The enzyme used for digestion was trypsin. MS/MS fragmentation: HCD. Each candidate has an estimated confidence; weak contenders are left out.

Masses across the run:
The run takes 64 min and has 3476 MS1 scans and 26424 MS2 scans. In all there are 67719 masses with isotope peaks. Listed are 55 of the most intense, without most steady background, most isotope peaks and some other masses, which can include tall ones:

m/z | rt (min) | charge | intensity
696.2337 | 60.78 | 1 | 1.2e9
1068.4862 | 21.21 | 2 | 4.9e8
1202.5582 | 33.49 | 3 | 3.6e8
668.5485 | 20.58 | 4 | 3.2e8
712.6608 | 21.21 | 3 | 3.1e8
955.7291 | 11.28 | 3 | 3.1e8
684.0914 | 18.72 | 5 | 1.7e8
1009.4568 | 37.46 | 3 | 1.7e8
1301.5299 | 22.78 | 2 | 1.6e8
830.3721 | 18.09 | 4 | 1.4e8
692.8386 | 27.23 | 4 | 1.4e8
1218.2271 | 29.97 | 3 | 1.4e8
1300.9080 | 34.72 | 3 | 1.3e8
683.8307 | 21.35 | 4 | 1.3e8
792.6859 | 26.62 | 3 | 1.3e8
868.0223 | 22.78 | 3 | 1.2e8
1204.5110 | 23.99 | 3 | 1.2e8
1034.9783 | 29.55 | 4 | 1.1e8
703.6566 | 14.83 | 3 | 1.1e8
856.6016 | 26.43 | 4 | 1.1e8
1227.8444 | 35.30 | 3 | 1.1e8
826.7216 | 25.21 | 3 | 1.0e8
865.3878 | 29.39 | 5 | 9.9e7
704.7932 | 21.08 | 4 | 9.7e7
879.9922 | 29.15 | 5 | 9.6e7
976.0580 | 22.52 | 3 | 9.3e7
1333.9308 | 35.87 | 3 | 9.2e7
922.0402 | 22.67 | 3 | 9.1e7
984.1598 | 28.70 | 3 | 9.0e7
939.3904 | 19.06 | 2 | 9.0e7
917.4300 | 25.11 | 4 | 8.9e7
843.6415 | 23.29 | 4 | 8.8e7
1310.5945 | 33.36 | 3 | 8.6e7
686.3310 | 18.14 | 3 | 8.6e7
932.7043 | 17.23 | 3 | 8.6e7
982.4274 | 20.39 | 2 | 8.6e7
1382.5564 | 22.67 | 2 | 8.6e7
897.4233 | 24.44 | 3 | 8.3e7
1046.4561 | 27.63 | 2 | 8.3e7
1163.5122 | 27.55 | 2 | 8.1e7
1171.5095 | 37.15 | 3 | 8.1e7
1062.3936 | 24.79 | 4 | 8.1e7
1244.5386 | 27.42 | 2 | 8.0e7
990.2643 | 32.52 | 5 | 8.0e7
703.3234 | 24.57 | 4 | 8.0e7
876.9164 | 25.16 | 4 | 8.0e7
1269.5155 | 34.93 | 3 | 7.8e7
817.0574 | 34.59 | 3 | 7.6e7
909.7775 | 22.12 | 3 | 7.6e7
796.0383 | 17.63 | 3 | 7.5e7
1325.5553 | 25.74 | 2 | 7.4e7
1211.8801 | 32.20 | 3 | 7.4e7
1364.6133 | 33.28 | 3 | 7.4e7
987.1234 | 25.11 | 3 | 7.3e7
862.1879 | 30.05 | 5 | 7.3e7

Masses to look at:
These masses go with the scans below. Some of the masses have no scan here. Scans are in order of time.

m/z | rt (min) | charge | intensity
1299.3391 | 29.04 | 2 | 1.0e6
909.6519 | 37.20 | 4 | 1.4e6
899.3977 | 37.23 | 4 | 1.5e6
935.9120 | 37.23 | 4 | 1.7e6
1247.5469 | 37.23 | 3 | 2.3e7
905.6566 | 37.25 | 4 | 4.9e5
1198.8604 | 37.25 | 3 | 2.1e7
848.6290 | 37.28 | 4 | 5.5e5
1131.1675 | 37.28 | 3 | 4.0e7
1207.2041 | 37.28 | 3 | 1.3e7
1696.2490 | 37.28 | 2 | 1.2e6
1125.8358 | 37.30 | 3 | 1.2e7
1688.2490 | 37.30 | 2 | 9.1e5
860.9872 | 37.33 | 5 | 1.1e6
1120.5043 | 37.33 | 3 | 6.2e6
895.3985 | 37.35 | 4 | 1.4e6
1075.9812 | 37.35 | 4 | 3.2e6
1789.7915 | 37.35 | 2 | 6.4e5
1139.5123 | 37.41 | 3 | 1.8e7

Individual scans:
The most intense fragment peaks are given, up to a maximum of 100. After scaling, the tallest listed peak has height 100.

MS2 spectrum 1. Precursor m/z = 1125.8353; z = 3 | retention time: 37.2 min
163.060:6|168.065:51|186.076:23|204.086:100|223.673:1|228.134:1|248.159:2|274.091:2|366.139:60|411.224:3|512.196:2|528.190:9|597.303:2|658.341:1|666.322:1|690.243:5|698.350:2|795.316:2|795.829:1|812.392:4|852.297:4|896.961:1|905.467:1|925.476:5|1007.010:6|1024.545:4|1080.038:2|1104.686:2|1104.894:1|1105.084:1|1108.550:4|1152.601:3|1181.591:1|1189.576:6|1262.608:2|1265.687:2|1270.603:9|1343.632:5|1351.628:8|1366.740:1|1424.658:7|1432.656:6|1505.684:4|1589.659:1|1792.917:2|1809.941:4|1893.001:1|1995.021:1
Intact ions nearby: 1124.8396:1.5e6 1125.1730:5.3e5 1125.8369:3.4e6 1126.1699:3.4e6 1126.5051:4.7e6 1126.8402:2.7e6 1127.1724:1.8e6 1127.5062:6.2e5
Annotation:
y2 +TK 248.16
y3 +Y 411.22
y4 +W 597.30
y5 +T 698.35
y6 +N 812.39
y7 +L 925.48
y8 +V 1024.55
y9 +Q 1152.60
y10 +L 1265.69
y11 +T 1366.74
b2 +LN 228.13
b6 658.34
oxonium HexNAc-2H2O 168.07
oxonium HexNAc-H2O 186.08
oxonium HexNAc 204.09
oxonium HexHexNAc 366.14
oxonium HexHexNAcFuc 512.20
oxonium Hex2HexNAc 528.19
Y0++ 905.47
Y1++ 1007.01
Y1+Fuc++ 1080.04
Y2++ 1108.55
Y3++ 1189.58
Y4++ 1270.60
Y5++ 1351.63
Y0 1809.94
Peptide candidates:
1. LN[Glycan:HexNAc3Hex5Fuc1]DTTLQVLNTWYTK [strong]

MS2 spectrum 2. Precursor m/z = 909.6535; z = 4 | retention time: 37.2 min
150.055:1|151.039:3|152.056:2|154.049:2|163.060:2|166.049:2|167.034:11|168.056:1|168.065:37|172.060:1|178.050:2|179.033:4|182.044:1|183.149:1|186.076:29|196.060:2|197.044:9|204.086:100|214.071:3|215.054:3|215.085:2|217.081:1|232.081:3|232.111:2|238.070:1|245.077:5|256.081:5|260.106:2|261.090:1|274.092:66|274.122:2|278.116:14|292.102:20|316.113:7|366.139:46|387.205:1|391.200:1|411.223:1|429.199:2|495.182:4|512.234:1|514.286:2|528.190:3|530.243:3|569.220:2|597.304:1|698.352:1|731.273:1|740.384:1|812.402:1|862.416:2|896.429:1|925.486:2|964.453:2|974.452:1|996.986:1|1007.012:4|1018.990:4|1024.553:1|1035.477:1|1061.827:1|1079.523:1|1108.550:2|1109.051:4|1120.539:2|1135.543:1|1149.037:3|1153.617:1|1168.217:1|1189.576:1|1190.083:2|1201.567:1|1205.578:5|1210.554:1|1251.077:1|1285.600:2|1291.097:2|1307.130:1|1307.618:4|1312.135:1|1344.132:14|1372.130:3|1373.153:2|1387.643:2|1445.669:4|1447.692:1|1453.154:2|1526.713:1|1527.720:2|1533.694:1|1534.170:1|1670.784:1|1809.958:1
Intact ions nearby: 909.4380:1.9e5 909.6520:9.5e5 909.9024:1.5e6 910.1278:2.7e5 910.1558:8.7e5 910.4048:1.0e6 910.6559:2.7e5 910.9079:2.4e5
Annotation:
y3 +YTK 411.22
y4 +W 597.30
y5 +T 698.35
y6 +N 812.40
y7 +L 925.49
y8 +V 1024.55
oxonium HexNAc-2H2O 168.07
oxonium HexNAc-H2O 186.08
oxonium HexNAc 204.09
oxonium HexHexNAc 366.14
oxonium Hex2HexNAc 528.19
Y1++ 1007.01
Y2++ 1108.55
Y3++ 1189.58
Y0 1809.96
internal-DT 217.08
Y2++ M+1 1109.05
Y3++ M+1 1190.08
Peptide candidates:
1. LNDTTLQVLNTWYTK carrying about 1826 Da of N-glycan of unsettled composition [strong]

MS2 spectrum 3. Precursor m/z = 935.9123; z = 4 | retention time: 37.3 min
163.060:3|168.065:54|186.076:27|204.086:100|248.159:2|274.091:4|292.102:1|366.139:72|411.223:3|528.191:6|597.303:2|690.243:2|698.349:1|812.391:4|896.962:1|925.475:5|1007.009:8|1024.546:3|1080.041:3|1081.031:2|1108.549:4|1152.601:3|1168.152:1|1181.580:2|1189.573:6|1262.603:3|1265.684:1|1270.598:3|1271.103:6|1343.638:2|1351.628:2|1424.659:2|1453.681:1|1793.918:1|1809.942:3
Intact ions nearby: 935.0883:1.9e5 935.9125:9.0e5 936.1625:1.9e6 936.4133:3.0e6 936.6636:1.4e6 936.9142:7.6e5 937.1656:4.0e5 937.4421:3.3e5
Annotation:
y2 +TK 248.16
y3 +Y 411.22
y4 +W 597.30
y5 +T 698.35
y6 +N 812.39
y7 +L 925.48
y8 +V 1024.55
y9 +Q 1152.60
y10 +L 1265.68
oxonium HexNAc-2H2O 168.07
oxonium HexNAc-H2O 186.08
oxonium HexNAc 204.09
oxonium HexHexNAc 366.14
oxonium Hex2HexNAc 528.19
Y1++ 1007.01
Y1+Fuc++ 1080.04
Y2++ 1108.55
Y2+Fuc++ 1181.58
Y3++ 1189.57
Y4++ 1270.60
Y5++ 1351.63
Y0 1809.94
Y4++ M+1 1271.10
Peptide candidates:
1. LNDTTLQVLNTWYTK with an N-glycan of about 1931 Da, composition not settled [strong]

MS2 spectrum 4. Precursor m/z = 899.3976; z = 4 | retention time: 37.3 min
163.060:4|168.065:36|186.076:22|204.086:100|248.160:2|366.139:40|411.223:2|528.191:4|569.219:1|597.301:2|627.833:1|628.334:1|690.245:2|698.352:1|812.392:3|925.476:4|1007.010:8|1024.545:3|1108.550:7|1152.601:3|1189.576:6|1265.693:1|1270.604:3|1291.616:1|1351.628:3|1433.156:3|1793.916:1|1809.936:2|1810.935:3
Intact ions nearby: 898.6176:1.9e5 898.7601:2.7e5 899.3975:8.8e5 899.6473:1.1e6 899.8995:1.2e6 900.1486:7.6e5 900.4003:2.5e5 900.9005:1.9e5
Annotation:
y2 +TK 248.16
y3 +Y 411.22
y4 +W 597.30
y5 +T 698.35
y6 +N 812.39
y7 +L 925.48
y8 +V 1024.55
y9 +Q 1152.60
y10 +L 1265.69
oxonium HexNAc-2H2O 168.07
oxonium HexNAc-H2O 186.08
oxonium HexNAc 204.09
oxonium HexHexNAc 366.14
oxonium Hex2HexNAc 528.19
Y1++ 1007.01
Y2++ 1108.55
Y3++ 1189.58
Y4++ 1270.60
Y5++ 1351.63
Y0 1809.94
Y0 M+1 1810.94
Peptide candidates:
1. LN[Glycan:HexNAc4Hex6]DTTLQVLNTWYTK [strong]

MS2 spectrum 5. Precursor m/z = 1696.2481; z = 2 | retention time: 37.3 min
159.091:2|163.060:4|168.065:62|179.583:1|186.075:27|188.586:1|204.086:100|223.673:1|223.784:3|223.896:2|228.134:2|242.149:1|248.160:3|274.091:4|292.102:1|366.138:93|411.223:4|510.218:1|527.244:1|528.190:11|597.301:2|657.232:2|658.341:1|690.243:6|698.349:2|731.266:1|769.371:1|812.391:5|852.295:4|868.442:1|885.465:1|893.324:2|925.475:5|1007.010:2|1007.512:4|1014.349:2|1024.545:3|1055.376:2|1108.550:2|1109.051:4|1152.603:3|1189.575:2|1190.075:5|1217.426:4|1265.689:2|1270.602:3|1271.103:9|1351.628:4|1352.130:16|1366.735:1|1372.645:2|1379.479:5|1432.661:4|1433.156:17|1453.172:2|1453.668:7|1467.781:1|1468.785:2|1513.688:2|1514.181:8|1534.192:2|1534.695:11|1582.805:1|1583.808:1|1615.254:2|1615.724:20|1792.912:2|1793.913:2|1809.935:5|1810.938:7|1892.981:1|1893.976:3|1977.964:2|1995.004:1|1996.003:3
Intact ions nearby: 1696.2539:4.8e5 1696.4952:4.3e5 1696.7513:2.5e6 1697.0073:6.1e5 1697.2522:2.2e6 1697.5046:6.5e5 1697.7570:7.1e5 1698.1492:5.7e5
Annotation:
y2 +TK 248.16
y3 +Y 411.22
y4 +W 597.30
y5 +T 698.35
y6 +N 812.39
y7 +L 925.48
y8 +V 1024.55
y9 +Q 1152.60
y10 +L 1265.69
y11 +T 1366.74
y12 +T 1467.78
y13 +D 1582.81
b2 +LN 228.13
b6 658.34
b8 +QV 885.47
y8-NH3 1007.51
b5-H2O 527.24
b7-NH3 769.37
b8-NH3 868.44
oxonium HexNAc-2H2O 168.07
oxonium HexNAc-H2O 186.08
oxonium HexNAc 204.09
oxonium HexHexNAc 366.14
oxonium Hex2HexNAc 528.19
Y1++ 1007.01
Y2++ 1108.55
Y3++ 1189.58
Y4++ 1270.60
Y5++ 1351.63
Y0 1809.94
internal-LQ 242.15
imm(W) 159.09
Y3++ M+1 1190.08
Y4++ M+1 1271.10
y12 M+1 1468.79
y13 M+1 1583.81
Y0 M+1 1810.94
Peptide candidates:
1. LNDTTLQVLNTWYTK with an N-glycan of about 1582 Da, composition not settled [strong]

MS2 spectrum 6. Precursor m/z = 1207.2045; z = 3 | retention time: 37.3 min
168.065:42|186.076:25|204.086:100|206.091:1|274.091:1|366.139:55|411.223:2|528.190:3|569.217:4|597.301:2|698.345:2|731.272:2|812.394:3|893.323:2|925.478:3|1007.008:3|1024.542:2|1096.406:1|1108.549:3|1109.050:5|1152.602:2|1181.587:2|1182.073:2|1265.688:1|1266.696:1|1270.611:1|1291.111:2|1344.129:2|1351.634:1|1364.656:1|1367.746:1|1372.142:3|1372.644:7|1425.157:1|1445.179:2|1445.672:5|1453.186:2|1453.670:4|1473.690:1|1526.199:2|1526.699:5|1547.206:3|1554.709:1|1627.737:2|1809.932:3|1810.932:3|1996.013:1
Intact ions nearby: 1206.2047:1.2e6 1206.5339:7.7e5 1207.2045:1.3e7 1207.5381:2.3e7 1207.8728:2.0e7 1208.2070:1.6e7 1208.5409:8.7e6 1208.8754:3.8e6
Annotation:
y3 +YTK 411.22
y4 +W 597.30
y5 +T 698.35
y6 +N 812.39
y7 +L 925.48
y8 +V 1024.54
y9 +Q 1152.60
y10 +L 1265.69
oxonium HexNAc-2H2O 168.07
oxonium HexNAc-H2O 186.08
oxonium HexNAc 204.09
oxonium HexHexNAc 366.14
oxonium Hex2HexNAc 528.19
Y1++ 1007.01
Y2++ 1108.55
Y2+Fuc++ 1181.59
Y4++ 1270.61
Y5++ 1351.63
Y0 1809.93
Y2++ M+1 1109.05
y10 M+1 1266.70
Y0 M+1 1810.93
Peptide candidates:
1. LNDTTLQVLNTWYTK carrying about 1810 Da of N-glycan of unsettled composition [strong]

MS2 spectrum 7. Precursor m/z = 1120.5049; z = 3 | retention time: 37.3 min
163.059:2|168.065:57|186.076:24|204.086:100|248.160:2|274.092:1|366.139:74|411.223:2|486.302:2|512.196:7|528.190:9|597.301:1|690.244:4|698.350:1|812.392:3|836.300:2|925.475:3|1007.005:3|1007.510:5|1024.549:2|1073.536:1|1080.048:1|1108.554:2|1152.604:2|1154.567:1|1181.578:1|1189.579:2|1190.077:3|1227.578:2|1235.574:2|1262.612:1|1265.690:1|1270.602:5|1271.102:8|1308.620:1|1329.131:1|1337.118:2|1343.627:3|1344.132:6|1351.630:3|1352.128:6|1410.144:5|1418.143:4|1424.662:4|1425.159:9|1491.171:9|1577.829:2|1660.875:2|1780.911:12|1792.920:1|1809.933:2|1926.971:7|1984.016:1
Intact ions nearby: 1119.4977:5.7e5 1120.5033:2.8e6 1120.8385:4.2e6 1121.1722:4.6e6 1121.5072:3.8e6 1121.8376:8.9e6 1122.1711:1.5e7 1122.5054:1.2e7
Annotation:
y2 +TK 248.16
y3 +Y 411.22
y4 +W 597.30
y5 +T 698.35
y6 +N 812.39
y7 +L 925.48
y8 +V 1024.55
y9 +Q 1152.60
y10 +L 1265.69
y8-NH3 1007.51
oxonium HexNAc-2H2O 168.07
oxonium HexNAc-H2O 186.08
oxonium HexNAc 204.09
oxonium HexHexNAc 366.14
oxonium HexHexNAcFuc 512.20
oxonium Hex2HexNAc 528.19
Y1++ 1007.01
Y1+Fuc++ 1080.05
Y2++ 1108.55
Y2+Fuc++ 1181.58
Y3++ 1189.58
Y4++ 1270.60
Y5++ 1351.63
Y0 1809.93
Y3++ M+1 1190.08
Y4++ M+1 1271.10
Y5++ M+1 1352.13
Peptide candidates:
1. LNDTTLQVLNTWYTK plus an N-glycan near 1550 Da; its composition is open [strong]

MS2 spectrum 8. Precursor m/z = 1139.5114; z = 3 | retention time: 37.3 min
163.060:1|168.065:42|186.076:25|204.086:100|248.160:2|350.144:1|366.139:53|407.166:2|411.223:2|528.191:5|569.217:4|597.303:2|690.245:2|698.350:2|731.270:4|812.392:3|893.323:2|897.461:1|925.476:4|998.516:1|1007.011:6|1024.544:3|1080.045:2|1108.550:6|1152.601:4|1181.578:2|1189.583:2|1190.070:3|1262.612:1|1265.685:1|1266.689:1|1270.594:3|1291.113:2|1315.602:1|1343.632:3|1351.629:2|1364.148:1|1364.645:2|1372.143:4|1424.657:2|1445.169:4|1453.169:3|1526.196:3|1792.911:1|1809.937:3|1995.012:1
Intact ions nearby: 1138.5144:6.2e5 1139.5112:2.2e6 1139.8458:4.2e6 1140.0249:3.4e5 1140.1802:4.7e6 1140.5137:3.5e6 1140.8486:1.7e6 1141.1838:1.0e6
Annotation:
y2 +TK 248.16
y3 +Y 411.22
y4 +W 597.30
y5 +T 698.35
y6 +N 812.39
y7 +L 925.48
y8 +V 1024.54
y9 +Q 1152.60
y10 +L 1265.69
oxonium HexNAc-2H2O 168.07
oxonium HexNAc-H2O 186.08
oxonium HexNAc 204.09
oxonium HexHexNAc 366.14
oxonium Hex2HexNAc 528.19
Y1++ 1007.01
Y1+Fuc++ 1080.05
Y2++ 1108.55
Y2+Fuc++ 1181.58
Y3++ 1189.58
Y4++ 1270.59
Y5++ 1351.63
Y0 1809.94
y10 M+1 1266.69
Peptide candidates:
1. LN[Glycan:HexNAc4Hex4Fuc1]DTTLQVLNTWYTK [strong]

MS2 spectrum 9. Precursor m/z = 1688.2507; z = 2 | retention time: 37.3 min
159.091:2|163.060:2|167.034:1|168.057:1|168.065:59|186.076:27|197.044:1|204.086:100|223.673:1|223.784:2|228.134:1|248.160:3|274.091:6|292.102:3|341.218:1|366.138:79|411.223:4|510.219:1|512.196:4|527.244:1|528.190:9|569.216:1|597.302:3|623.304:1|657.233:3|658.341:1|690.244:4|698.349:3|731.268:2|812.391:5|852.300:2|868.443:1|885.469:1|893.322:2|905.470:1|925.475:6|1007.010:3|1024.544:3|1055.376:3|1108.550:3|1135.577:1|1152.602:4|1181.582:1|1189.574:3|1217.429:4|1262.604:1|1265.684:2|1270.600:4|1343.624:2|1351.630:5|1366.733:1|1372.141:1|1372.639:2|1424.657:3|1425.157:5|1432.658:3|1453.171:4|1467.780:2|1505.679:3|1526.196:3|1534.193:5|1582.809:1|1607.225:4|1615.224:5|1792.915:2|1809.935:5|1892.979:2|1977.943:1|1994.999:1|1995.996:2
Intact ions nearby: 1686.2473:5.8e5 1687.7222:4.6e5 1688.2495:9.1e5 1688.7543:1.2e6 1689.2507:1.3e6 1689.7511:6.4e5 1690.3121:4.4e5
Annotation:
y2 +TK 248.16
y3 +Y 411.22
y4 +W 597.30
y5 +T 698.35
y6 +N 812.39
y7 +L 925.48
y8 +V 1024.54
y9 +Q 1152.60
y10 +L 1265.68
y11 +T 1366.73
y12 +T 1467.78
y13 +D 1582.81
b2 +LN 228.13
b6 658.34
b8 +QV 885.47
y9-NH3 1135.58
b5-H2O 527.24
b8-NH3 868.44
oxonium HexNAc-2H2O 168.07
oxonium HexNAc-H2O 186.08
oxonium HexNAc 204.09
oxonium HexHexNAc 366.14
oxonium HexHexNAcFuc 512.20
oxonium Hex2HexNAc 528.19
Y0++ 905.47
Y1++ 1007.01
Y2++ 1108.55
Y2+Fuc++ 1181.58
Y3++ 1189.57
Y4++ 1270.60
Y5++ 1351.63
Y0 1809.94
internal-LQV 341.22
imm(W) 159.09
Peptide candidates:
1. LNDTTLQVLNTWYTK with an N-glycan of about 1566 Da, composition not settled [strong]

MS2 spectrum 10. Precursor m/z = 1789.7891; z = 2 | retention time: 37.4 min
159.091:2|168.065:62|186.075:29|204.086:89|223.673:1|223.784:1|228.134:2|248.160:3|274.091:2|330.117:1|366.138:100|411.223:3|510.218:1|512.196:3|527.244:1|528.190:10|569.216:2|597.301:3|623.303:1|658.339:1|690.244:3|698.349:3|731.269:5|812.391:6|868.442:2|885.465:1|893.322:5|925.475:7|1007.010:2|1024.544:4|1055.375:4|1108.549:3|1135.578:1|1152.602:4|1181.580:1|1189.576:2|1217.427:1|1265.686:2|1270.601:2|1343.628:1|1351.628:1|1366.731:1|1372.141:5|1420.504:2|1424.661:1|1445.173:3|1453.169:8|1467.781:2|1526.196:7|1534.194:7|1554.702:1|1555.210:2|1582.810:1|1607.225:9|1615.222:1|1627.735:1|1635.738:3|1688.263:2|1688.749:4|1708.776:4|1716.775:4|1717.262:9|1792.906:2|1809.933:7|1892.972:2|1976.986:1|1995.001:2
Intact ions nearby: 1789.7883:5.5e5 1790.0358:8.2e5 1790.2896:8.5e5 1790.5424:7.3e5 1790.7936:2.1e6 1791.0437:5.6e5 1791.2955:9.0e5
Annotation:
y2 +TK 248.16
y3 +Y 411.22
y4 +W 597.30
y5 +T 698.35
y6 +N 812.39
y7 +L 925.48
y8 +V 1024.54
y9 +Q 1152.60
y10 +L 1265.69
y11 +T 1366.73
y12 +T 1467.78
y13 +D 1582.81
b2 +LN 228.13
b6 658.34
b8 +QV 885.47
y9-NH3 1135.58
b5-H2O 527.24
b8-NH3 868.44
oxonium HexNAc-2H2O 168.07
oxonium HexNAc-H2O 186.08
oxonium HexNAc 204.09
oxonium HexHexNAc 366.14
oxonium HexHexNAcFuc 512.20
oxonium Hex2HexNAc 528.19
Y1++ 1007.01
Y2++ 1108.55
Y2+Fuc++ 1181.58
Y3++ 1189.58
Y4++ 1270.60
Y5++ 1351.63
Y0 1809.93
imm(W) 159.09
Peptide candidates:
1. LN[Glycan:HexNAc4Hex5Fuc1]DTTLQVLNTWYTK [strong]

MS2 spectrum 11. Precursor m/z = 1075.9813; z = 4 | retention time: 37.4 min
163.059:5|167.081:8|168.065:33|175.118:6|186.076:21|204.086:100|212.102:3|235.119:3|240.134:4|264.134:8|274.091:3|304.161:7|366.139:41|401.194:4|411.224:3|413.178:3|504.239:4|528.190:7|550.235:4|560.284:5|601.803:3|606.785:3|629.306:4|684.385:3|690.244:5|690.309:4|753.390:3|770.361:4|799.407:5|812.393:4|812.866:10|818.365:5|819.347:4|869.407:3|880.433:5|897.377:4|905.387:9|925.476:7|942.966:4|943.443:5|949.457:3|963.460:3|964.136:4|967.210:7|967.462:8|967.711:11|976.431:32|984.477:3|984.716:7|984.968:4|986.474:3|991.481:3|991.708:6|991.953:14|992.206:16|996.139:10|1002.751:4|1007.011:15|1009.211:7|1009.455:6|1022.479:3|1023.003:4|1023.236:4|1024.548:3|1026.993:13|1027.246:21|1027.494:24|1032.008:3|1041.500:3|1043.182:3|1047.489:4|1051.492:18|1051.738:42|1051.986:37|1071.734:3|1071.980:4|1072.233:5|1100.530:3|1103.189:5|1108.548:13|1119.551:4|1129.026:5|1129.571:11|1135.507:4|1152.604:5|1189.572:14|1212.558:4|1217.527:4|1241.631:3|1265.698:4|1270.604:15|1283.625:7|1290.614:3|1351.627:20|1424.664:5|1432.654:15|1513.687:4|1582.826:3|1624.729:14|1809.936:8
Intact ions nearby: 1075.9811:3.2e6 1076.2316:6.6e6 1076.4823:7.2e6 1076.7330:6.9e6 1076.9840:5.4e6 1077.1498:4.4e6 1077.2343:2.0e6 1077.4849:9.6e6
Annotation:
y3 +YTK 411.22
y6 +NTW 812.39
y7 +L 925.48
y8 +V 1024.55
y9 +Q 1152.60
y10 +L 1265.70
oxonium HexNAc-2H2O 168.07
oxonium HexNAc-H2O 186.08
oxonium HexNAc 204.09
oxonium NeuAc-H2O 274.09
oxonium HexHexNAc 366.14
oxonium Hex2HexNAc 528.19
Y1++ 1007.01
Y2++ 1108.55
Y3++ 1189.57
Y4++ 1270.60
Y5++ 1351.63
Y0 1809.94
Peptide candidates:
1. LNDTTLQVLNTWYTK, glycosylated (about 2491 Da of glycan, composition uncertain) [strong]

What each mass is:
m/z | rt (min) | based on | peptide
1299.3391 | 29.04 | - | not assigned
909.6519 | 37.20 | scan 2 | LNDTTLQVLNTWYTK carrying about 1826 Da of N-glycan of unsettled composition
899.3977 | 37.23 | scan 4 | LN[Glycan:HexNAc4Hex6]DTTLQVLNTWYTK
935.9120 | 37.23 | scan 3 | LNDTTLQVLNTWYTK carrying about 1931 Da of N-glycan of unsettled composition
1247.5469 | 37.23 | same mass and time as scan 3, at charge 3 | LNDTTLQVLNTWYTK carrying about 1931 Da of N-glycan of unsettled composition
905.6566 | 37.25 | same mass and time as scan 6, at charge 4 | LNDTTLQVLNTWYTK carrying about 1810 Da of N-glycan of unsettled composition
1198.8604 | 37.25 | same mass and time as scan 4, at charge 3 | LN[Glycan:HexNAc4Hex6]DTTLQVLNTWYTK
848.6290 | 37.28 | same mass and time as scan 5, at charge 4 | LNDTTLQVLNTWYTK with an N-glycan of about 1582 Da, composition not settled
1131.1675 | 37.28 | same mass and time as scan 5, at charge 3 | LNDTTLQVLNTWYTK with an N-glycan of about 1582 Da, composition not settled
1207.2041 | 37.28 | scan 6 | LNDTTLQVLNTWYTK with an N-glycan of about 1810 Da, composition not settled
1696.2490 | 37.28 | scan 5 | LNDTTLQVLNTWYTK, glycosylated (about 1582 Da of glycan, composition uncertain)
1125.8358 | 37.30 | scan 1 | LN[Glycan:HexNAc3Hex5Fuc1]DTTLQVLNTWYTK
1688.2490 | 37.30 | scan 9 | LNDTTLQVLNTWYTK plus an N-glycan near 1566 Da; its composition is open
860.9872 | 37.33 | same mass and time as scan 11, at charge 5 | LNDTTLQVLNTWYTK plus an N-glycan near 2491 Da; its composition is open
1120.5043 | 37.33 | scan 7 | LNDTTLQVLNTWYTK with an N-glycan of about 1550 Da, composition not settled
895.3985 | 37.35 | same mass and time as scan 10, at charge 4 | LN[Glycan:HexNAc4Hex5Fuc1]DTTLQVLNTWYTK
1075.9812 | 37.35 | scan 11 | LNDTTLQVLNTWYTK with an N-glycan of about 2491 Da, composition not settled
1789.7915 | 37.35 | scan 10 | LN[Glycan:HexNAc4Hex5Fuc1]DTTLQVLNTWYTK
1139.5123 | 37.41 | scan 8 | LN[Glycan:HexNAc4Hex4Fuc1]DTTLQVLNTWYTK